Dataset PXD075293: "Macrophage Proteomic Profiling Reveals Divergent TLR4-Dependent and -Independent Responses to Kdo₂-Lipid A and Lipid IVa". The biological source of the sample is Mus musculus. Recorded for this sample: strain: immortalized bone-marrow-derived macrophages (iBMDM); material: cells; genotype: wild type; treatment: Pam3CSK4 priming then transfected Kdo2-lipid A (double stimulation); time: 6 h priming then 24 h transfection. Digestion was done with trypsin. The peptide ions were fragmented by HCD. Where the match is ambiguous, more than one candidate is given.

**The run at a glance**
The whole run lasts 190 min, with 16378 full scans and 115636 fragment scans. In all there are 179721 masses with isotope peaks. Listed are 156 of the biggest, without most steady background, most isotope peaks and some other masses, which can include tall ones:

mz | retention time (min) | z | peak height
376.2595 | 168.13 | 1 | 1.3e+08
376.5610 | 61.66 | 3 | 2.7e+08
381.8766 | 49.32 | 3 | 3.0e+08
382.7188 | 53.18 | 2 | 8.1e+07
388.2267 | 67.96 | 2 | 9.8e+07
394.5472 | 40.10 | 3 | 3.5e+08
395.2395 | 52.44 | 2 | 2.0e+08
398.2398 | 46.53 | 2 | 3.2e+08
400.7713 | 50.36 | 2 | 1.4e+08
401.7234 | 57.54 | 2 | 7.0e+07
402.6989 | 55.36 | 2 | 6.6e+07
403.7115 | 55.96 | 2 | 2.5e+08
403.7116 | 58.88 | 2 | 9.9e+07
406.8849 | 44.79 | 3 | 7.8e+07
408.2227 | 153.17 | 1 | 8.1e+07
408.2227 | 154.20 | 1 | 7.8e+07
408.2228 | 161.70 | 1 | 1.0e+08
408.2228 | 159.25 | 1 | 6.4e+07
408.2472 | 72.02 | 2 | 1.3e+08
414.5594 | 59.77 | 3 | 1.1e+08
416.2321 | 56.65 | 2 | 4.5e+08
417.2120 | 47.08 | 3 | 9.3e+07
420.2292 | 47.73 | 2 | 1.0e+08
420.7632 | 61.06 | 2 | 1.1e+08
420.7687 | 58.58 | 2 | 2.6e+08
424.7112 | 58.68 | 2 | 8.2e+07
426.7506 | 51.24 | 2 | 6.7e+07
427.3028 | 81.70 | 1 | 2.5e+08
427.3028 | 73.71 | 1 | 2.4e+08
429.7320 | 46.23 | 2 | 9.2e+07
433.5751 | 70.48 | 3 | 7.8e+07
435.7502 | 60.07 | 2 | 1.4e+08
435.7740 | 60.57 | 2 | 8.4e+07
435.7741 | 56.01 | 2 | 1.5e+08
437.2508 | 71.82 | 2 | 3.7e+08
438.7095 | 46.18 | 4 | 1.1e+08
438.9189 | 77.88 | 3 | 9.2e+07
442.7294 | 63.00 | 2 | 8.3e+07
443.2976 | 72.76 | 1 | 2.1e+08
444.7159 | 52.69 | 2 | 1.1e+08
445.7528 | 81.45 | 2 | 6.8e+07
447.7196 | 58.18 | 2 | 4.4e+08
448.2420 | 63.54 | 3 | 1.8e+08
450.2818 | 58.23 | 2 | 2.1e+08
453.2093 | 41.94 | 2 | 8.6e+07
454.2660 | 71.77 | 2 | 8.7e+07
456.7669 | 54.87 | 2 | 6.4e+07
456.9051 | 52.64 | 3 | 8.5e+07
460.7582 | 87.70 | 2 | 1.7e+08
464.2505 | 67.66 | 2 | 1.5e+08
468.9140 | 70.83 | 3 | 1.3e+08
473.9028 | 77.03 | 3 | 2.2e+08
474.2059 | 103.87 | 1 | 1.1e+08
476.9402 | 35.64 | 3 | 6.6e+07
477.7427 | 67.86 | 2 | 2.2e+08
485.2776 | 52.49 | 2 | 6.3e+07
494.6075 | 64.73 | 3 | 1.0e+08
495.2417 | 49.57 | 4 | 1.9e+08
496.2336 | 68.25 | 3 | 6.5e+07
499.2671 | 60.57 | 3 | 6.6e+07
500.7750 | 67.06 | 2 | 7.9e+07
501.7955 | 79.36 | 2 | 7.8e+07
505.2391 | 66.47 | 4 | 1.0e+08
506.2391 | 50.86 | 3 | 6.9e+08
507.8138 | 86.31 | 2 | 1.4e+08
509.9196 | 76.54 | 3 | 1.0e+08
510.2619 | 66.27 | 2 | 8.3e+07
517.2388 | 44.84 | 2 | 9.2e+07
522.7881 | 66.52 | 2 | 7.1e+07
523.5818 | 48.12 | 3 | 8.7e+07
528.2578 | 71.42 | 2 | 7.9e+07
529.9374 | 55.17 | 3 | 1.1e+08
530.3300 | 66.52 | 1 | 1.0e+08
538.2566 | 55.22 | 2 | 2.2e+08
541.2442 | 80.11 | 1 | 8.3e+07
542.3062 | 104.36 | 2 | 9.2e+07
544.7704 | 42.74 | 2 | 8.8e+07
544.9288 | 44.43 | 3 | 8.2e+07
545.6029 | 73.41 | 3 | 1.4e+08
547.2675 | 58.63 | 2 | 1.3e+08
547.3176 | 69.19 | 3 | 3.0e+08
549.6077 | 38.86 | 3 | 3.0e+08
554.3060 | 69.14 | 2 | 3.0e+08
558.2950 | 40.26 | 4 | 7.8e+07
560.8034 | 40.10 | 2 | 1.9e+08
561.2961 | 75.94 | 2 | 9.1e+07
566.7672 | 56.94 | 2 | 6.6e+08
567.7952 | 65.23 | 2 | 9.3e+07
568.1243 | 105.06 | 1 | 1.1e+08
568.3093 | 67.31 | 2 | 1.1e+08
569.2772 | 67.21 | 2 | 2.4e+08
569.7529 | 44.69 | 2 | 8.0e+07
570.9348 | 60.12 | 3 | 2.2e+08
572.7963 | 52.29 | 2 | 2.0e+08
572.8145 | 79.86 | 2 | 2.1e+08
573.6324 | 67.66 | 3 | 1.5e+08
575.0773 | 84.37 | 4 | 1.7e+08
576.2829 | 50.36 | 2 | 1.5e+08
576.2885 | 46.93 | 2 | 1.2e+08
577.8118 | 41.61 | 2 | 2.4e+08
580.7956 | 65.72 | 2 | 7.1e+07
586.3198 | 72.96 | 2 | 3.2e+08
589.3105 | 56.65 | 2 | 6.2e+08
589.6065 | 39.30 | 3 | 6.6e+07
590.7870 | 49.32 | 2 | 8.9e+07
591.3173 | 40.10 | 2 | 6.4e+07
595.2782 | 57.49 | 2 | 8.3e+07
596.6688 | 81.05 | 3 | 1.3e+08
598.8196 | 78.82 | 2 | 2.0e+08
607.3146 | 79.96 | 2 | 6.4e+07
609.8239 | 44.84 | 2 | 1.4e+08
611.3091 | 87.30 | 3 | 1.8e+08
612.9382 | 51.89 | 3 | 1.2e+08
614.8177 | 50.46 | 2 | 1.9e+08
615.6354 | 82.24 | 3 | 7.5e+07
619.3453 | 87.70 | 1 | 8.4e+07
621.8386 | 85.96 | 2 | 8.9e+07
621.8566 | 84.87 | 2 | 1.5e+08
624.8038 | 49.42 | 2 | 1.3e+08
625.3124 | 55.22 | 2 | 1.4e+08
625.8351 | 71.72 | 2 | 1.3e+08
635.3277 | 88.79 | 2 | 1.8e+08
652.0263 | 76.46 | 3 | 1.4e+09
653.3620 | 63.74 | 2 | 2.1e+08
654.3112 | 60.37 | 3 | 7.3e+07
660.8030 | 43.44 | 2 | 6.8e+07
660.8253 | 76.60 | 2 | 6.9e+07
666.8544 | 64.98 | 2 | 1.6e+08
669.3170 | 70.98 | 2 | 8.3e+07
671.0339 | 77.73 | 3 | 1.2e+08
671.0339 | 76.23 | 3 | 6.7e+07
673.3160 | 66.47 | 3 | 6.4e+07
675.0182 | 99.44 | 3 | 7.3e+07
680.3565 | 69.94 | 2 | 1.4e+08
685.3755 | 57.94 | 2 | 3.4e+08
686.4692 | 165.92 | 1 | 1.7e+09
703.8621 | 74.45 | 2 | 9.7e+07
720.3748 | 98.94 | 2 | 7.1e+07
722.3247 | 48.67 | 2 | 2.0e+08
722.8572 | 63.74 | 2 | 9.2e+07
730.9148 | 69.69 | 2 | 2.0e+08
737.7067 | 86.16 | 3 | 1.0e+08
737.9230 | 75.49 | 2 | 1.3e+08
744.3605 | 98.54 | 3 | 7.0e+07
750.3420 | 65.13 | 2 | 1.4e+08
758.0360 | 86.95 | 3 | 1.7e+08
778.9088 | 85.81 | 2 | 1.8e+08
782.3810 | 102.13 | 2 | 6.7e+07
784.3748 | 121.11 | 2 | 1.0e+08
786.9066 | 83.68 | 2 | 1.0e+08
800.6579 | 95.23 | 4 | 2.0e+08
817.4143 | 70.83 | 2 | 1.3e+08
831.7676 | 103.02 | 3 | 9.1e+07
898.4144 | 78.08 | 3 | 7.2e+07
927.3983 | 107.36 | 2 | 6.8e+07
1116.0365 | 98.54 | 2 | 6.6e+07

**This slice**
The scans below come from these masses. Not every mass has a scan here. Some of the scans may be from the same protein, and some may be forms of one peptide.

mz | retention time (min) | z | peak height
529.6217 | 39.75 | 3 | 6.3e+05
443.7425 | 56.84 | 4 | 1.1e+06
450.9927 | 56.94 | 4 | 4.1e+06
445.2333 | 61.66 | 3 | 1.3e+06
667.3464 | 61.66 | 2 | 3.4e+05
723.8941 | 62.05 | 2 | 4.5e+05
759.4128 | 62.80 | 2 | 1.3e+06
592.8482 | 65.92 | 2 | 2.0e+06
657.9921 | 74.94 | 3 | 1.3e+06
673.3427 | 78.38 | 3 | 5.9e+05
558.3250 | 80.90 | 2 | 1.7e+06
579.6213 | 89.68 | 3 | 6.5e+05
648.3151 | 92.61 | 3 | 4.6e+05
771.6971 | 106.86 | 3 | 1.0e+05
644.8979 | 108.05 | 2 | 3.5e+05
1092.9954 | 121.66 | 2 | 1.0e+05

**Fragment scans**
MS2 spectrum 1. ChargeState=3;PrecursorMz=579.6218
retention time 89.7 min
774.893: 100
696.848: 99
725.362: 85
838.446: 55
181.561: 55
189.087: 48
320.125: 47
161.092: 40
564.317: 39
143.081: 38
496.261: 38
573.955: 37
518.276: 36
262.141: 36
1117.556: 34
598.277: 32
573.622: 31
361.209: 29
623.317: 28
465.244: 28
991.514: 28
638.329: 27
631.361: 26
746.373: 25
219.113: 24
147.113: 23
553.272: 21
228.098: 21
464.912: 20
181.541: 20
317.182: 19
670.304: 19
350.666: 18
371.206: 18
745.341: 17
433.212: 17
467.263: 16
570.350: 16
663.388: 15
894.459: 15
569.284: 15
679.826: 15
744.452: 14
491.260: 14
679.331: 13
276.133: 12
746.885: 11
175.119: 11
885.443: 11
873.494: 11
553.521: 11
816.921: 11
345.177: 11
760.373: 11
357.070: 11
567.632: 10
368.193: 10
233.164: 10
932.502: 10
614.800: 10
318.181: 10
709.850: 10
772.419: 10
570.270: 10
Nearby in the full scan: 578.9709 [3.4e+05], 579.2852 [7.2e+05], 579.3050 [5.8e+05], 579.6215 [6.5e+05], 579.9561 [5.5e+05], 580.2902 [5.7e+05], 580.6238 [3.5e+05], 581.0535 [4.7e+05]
Fragment matches: 147.113 is y1, 161.092 is a2, 189.087 is b2, 228.098 is b3-H2O, 317.182 is a4, 345.177 is b4, 371.206 is y3, 518.276 is y4, 573.622 is p-H2O 3+, 573.955 is p-NH3 3+, 614.800 is y10-NH3 2+, 623.317 is y10 2+, 631.361 is y5, 696.848 is y11 2+, 744.452 is y6, 746.373 is y12 2+, 774.893 is y13 2+, 873.494 is y7, 1117.556 is y9
Top hit: STGVFQDEELLFSHK (confidence 99%)
Source protein: WASH complex subunit 2 (Washc2, Q6PGL7)

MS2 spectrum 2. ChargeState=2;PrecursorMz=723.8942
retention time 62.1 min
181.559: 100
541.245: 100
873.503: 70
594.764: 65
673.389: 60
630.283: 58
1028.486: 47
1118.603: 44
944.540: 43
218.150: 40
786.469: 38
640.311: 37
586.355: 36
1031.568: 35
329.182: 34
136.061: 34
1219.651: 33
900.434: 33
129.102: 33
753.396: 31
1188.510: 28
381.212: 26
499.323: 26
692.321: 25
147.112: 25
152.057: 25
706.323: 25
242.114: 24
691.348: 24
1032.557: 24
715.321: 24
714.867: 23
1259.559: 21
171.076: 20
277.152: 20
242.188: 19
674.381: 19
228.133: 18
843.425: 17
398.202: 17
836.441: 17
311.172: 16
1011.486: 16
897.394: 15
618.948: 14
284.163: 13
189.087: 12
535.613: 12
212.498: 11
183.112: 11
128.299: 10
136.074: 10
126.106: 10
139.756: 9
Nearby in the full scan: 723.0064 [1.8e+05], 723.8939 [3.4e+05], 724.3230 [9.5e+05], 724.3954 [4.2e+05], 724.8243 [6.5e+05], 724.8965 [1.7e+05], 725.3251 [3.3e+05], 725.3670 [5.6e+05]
Fragment matches: 129.102 is y1-H2O, 147.112 is y1, 218.150 is y2, 228.133 is b3, 311.172 is b4-H2O, 329.182 is b4, 398.202 is b5-H2O, 499.323 is y5, 586.355 is y6, 673.389 is y7, 786.469 is y8, 843.425 is b10-H2O, 873.503 is y9, 944.540 is y10, 1031.568 is y11, 1118.603 is y12, 1219.651 is y13
Top hit: GAVTSSASLSSPALAK (confidence 99%)
Source protein: Treacle protein (Tcof1, O08784)

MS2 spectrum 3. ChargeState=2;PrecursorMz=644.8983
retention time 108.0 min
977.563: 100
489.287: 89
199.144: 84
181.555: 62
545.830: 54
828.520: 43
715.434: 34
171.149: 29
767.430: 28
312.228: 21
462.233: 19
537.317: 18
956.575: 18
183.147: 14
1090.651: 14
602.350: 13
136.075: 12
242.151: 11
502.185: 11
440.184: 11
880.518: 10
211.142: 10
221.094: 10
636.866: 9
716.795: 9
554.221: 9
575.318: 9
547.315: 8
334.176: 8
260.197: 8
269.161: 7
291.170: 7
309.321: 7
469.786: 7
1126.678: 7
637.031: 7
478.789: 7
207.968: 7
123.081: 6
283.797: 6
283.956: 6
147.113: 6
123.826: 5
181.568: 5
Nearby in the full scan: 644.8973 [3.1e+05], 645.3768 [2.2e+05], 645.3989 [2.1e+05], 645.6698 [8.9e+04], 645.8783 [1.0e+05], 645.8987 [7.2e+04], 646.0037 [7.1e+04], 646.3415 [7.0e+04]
Fragment matches: 147.113 is y1, 171.149 is a2, 183.147 is int(LP-CO), 199.144 is b2, 211.142 is int(LP), 312.228 is b3, 489.287 is y9 2+, 537.317 is y10-NH3 2+, 545.830 is y10 2+, 767.430 is y7, 880.518 is y8, 977.563 is y9, 1090.651 is y10
Top hit: VVLPISLATTFK (confidence 85%) or something else (confidence 15%)
Source protein: Cystathionine gamma-lyase (Cth, Q8VCN5)

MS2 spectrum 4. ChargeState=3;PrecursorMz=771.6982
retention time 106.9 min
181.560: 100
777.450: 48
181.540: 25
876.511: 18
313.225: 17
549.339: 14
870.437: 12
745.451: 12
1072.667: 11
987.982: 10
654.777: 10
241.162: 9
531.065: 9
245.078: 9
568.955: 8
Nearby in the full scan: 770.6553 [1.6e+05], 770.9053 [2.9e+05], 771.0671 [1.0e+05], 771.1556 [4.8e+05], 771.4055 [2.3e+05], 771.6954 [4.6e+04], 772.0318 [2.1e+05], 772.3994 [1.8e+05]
Fragment matches: 313.225 is y3-H2O, 549.339 is y5, 654.777 is b11 2+, 777.450 is y7, 876.511 is y8
Top hit: KTNLFEDDDDDEVDLFAIAK (confidence 60%) or something else (confidence 40%)
Source protein: WASH complex subunit 2 (Washc2, Q6PGL7), if the peptide is right

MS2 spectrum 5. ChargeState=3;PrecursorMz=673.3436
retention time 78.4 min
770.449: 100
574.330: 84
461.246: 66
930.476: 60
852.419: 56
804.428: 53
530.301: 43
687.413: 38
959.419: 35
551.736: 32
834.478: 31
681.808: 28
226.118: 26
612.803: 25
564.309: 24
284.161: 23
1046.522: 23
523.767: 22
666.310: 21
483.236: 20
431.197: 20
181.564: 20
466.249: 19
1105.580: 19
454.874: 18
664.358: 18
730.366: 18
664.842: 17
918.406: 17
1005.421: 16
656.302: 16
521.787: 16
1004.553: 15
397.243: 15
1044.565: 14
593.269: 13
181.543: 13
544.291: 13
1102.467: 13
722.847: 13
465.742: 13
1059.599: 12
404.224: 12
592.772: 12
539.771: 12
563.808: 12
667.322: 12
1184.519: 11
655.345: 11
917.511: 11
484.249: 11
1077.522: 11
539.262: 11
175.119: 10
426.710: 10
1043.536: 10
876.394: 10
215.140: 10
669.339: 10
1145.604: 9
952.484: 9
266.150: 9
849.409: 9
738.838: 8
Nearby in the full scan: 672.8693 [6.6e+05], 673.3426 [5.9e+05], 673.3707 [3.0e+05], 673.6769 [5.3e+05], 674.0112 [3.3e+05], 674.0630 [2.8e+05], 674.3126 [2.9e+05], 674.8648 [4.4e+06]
Fragment matches: no ion series assigned
Top hit: none found

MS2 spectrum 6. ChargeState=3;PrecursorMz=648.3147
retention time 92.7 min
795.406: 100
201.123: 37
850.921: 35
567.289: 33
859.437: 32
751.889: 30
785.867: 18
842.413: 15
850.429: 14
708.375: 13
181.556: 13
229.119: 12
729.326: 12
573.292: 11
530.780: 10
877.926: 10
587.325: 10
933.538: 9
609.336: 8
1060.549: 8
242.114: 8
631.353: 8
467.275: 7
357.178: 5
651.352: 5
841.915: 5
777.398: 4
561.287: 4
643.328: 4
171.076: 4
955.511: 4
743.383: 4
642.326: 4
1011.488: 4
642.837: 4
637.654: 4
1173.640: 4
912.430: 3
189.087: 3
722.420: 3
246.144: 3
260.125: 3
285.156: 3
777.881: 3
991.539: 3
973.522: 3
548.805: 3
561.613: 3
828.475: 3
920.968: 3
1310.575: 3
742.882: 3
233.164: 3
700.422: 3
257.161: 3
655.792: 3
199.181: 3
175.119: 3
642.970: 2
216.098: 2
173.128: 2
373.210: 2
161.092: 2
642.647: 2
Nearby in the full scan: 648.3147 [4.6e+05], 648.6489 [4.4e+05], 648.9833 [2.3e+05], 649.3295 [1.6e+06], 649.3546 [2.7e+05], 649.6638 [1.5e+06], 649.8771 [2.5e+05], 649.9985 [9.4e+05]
Fragment matches: 161.092 is a2, 171.076 is b2-H2O, 189.087 is b2, 242.114 is b3-H2O, 260.125 is b3, 373.210 is b4, 655.792 is y11 2+, 729.326 is y12 2+, 785.867 is y13 2+, 842.413 is y14 2+, 877.926 is y15 2+, 1310.575 is y11
Top hit: STAIIFDDDEGDLFKEK (confidence 90%)
Source protein: WASH complex subunit 2 (Washc2, Q6PGL7)

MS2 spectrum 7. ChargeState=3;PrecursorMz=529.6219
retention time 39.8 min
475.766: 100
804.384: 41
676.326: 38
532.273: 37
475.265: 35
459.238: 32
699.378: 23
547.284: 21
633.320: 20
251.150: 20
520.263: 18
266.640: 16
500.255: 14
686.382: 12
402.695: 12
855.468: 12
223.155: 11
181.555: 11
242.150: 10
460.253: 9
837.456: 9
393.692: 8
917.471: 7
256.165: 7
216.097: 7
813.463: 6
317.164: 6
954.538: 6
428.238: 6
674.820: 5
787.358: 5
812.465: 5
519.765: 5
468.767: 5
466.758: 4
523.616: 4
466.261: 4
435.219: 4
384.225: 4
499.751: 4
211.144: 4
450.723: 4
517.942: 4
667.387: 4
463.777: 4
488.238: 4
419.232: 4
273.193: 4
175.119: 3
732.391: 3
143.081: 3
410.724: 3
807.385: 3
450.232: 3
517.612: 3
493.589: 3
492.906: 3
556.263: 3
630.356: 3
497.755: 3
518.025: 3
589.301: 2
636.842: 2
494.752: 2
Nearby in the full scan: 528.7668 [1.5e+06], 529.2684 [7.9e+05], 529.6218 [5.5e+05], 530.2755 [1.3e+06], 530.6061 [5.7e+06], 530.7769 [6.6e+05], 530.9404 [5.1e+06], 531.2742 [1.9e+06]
Fragment matches: 216.097 is b2, 266.640 is y6 2+, 317.164 is y7 2+, 419.232 is b8-H2O 2+, 428.238 is b8 2+, 435.219 is y5, 468.767 is b9-H2O 2+, 523.616 is p-H2O 3+, 532.273 is y6, 633.320 is y7, 636.842 is y13 2+, 667.387 is b6, 686.382 is y14 2+, 732.391 is y8, 837.456 is b8-H2O, 855.468 is b8, 954.538 is b9
Top hit: SQVRPVSTVTPGSSGK (confidence 90%)
Source protein: Treacle protein (Tcof1, O08784)

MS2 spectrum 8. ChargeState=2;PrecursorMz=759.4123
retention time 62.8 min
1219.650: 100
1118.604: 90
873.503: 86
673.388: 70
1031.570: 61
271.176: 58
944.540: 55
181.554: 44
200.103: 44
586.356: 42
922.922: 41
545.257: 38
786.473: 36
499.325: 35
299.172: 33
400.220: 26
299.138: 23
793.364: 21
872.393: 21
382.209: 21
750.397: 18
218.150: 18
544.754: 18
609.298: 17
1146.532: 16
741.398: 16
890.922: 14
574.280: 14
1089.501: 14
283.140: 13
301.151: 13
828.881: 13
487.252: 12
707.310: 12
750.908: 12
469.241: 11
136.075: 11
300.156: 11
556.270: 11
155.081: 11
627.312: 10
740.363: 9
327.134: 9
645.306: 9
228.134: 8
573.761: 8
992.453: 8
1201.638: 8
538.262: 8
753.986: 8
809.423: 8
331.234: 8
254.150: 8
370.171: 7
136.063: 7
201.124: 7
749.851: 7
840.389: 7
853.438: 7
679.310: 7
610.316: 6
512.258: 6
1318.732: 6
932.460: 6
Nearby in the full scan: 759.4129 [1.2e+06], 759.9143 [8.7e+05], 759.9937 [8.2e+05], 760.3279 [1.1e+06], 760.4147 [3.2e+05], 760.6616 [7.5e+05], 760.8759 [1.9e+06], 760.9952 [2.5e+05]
Relative to scan 2, this peptide measures about 71.04 Da heavier. Recurring here: that scan's y6, y7, y8, y9, y10, y11, y12 and y13. Shifted by that mass: scan 2's b3 to 299.172 (b4 here), b4 to 400.220 (b5 here).
Fragment matches: 200.103 is b3, 201.124 is y2-NH3, 218.150 is y2, 228.134 is int(GAV), 271.176 is a4, 299.172 is b4, 331.234 is y3, 382.209 is b5-H2O, 400.220 is b5, 469.241 is b6-H2O, 487.252 is b6, 499.325 is y5, 556.270 is b7-H2O, 574.280 is b7, 586.356 is y6, 627.312 is b8-H2O, 673.388 is y7, 750.908 is p-NH3 2+, 786.473 is y8, 873.503 is y9, 932.460 is b11, 944.540 is y10, 1031.570 is y11, 1118.604 is y12, 1201.638 is y13-H2O, 1219.650 is y13, 1318.732 is y14
Top hit: AGAVTSSASLSSPALAK (confidence 99%)
Source protein: Treacle protein (Tcof1, O08784)

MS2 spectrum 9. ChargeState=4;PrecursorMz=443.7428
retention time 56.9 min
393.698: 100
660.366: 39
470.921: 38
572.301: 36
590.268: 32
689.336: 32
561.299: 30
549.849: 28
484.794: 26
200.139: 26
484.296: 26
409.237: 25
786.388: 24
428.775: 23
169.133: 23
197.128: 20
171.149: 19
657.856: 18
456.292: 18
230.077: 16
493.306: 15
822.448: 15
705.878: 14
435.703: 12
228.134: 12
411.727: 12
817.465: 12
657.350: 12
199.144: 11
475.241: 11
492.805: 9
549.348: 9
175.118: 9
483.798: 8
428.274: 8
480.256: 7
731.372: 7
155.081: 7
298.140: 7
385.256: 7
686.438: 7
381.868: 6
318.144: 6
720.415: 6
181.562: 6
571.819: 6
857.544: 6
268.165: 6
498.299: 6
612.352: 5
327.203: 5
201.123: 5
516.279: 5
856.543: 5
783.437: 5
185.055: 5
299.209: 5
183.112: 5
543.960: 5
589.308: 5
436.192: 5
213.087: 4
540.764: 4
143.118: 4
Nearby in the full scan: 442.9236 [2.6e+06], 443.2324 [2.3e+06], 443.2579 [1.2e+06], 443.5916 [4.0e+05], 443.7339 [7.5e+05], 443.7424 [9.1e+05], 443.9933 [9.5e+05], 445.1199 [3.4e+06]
Fragment matches: 171.149 is a2, 199.144 is b2, 200.139 is y2-H2O, 201.123 is y2-NH3, 381.868 is y10 3+, 411.727 is y7 2+, 470.921 is y13 3+, 480.256 is y8 2+, 516.279 is b5, 572.301 is y10 2+, 657.350 is y12 2+, 657.856 is y12 2+ isotope, 705.878 is y13 2+, 822.448 is y7
Top hit: VVYPGLPSHPQHELAK (confidence 90%)
Source protein: Cystathionine gamma-lyase (Cth, Q8VCN5)
Further peaks fit a co-eluting peptide: VPVDWNR, 2+, precursor 443.23. Ions: 175.118 is y1, 197.128 is b2, 475.241 is y3, 590.268 is y4, 689.336 is y5, 786.388 is y6

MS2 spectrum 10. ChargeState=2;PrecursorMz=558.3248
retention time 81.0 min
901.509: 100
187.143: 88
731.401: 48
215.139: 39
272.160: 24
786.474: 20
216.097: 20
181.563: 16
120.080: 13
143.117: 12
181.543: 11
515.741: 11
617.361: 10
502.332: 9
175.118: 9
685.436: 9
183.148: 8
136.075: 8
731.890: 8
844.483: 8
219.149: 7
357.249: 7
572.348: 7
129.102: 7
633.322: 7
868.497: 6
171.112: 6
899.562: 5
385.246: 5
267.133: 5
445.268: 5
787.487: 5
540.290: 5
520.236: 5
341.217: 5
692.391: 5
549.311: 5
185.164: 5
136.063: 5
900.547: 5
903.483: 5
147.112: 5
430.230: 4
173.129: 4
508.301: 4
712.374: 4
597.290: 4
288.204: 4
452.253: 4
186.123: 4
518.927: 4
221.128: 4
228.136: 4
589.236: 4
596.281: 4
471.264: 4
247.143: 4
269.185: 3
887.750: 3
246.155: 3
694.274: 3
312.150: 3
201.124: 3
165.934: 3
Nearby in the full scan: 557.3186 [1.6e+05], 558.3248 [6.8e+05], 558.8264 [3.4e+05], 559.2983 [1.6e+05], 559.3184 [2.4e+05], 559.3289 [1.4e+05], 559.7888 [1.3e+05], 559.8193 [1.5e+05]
Fragment matches: 143.117 is int(LG-CO), 171.112 is int(LG), 175.118 is y1, 187.143 is a2, 215.139 is b2, 228.136 is int(IN), 272.160 is b3, 288.204 is y2, 357.249 is a4, 385.246 is b4, 502.332 is y4, 549.311 is p-H2O 2+, 597.290 is b6-NH3, 617.361 is y5, 731.401 is y6, 844.483 is y7, 901.509 is y8
Top hit: TLGINDTLIR (confidence 99%)
Source protein: Cystathionine gamma-lyase (Cth, Q8VCN5)

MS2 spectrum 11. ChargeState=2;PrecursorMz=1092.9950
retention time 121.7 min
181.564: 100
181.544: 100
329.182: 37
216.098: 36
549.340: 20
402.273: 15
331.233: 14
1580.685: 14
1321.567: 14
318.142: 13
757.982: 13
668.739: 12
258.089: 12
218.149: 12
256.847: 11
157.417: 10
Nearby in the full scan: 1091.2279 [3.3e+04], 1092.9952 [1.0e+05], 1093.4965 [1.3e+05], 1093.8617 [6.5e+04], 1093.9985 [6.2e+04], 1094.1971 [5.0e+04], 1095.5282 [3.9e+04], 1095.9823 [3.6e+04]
Fragment matches: 216.098 is b2, 218.149 is y2, 329.182 is b3, 331.233 is y3, 402.273 is y4, 549.340 is y5, 1580.685 is y14
Top hit: TNLFEDDDDDEVDLFAIAK (confidence 90%)
Source protein: WASH complex subunit 2 (Washc2, Q6PGL7)

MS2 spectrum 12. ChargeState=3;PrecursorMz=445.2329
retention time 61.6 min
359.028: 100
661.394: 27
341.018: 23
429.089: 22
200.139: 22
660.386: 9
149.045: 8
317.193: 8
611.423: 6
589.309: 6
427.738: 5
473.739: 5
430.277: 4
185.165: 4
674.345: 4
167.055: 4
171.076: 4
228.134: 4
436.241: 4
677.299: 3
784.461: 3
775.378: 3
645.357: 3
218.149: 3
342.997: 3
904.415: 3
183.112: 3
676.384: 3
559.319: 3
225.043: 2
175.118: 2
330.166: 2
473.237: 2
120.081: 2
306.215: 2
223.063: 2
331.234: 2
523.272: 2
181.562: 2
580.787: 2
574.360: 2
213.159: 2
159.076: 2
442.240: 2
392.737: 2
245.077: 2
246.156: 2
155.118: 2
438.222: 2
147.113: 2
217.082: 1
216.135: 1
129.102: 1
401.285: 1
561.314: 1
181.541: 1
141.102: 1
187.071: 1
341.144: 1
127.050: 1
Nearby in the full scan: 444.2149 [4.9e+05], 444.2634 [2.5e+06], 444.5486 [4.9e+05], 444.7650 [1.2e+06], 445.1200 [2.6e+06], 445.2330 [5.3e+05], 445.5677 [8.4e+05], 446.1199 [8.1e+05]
Fragment matches: 120.081 is imm F, 175.118 is y1, 246.156 is y2, 317.193 is y3, 430.277 is y4, 442.240 is b4, 559.319 is y5, 561.314 is a5, 580.787 is y11-NH3 2+, 589.309 is b5, 674.345 is y6, 775.378 is b7, 904.415 is b8
Top hit: RPTSFADELAAR (confidence 90%)
Source protein: WASH complex subunit 2 (Washc2, Q6PGL7)

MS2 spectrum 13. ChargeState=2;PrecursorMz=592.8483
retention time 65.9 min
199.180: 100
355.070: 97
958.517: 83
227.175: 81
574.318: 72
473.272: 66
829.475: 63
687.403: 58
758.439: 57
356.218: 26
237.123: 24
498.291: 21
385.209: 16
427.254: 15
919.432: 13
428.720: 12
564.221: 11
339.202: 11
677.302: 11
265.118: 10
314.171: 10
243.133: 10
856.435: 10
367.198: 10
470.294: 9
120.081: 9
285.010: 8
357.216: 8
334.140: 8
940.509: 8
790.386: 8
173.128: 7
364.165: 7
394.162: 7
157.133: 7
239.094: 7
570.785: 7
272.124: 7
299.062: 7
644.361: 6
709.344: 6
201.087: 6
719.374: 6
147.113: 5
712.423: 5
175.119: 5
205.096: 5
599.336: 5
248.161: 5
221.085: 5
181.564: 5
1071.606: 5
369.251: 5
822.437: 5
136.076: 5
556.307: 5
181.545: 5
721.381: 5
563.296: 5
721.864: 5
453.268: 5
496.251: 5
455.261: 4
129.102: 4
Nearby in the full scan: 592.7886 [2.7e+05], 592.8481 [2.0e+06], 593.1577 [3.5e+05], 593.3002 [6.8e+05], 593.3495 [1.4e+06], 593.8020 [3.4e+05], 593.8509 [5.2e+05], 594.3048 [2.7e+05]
Fragment matches: 129.102 is y1-H2O, 147.113 is y1, 199.180 is a2, 201.087 is int(EA), 227.175 is b2, 243.133 is int(LE), 248.161 is y2, 272.124 is int(EAA), 314.171 is int(LEA), 356.218 is b3, 357.216 is int(AAIT), 385.209 is int(LEAA), 427.254 is b4, 455.261 is y4-H2O, 470.294 is a5, 473.272 is y4, 498.291 is b5, 556.307 is y5-H2O, 574.318 is y5, 687.403 is y6, 712.423 is b7, 758.439 is y7, 829.475 is y8, 940.509 is y9-H2O, 958.517 is y9, 1071.606 is y10
Top hit: LLEAAITPQTK (confidence 99%)
Source protein: Cystathionine gamma-lyase (Cth, Q8VCN5)

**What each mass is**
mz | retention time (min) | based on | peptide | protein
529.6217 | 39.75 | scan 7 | SQVRPVSTVTPGSSGK | Tcof1
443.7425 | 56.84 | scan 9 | VVYPGLPSHPQHELAK | Cth
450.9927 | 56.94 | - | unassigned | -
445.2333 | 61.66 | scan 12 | RPTSFADELAAR | Washc2
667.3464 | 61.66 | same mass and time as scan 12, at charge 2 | RPTSFADELAAR | Washc2
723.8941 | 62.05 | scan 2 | GAVTSSASLSSPALAK | Tcof1
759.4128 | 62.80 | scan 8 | AGAVTSSASLSSPALAK | Tcof1
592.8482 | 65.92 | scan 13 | LLEAAITPQTK | Cth
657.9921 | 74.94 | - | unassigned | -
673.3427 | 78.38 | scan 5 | unassigned | -
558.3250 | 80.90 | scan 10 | TLGINDTLIR | Cth
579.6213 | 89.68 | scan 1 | STGVFQDEELLFSHK | Washc2
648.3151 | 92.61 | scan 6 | STAIIFDDDEGDLFKEK | Washc2
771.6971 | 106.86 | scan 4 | KTNLFEDDDDDEVDLFAIAK (uncertain) | Washc2, if the peptide is right
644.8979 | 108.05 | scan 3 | VVLPISLATTFK | Cth
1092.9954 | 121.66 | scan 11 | TNLFEDDDDDEVDLFAIAK | Washc2

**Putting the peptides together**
- Scans 1, 6, 11 and 12: 4 peptides of WASH complex subunit 2 (Washc2, Q6PGL7). These scans cover residues 281-292, 472-488, 656-674 and 832-846 of its 1334 residues. Scan 4 may belong here too.
- Scans 2, 7 and 8: 3 peptides of Treacle protein (Tcof1, O08784). These scans cover residues 444-459 and 582-598 of its 1320 residues.
- Scans 3, 9, 10 and 13: 4 peptides of Cystathionine gamma-lyase (Cth, Q8VCN5). These scans cover residues 36-47, 141-151, 288-303 and 365-374 of its 398 residues.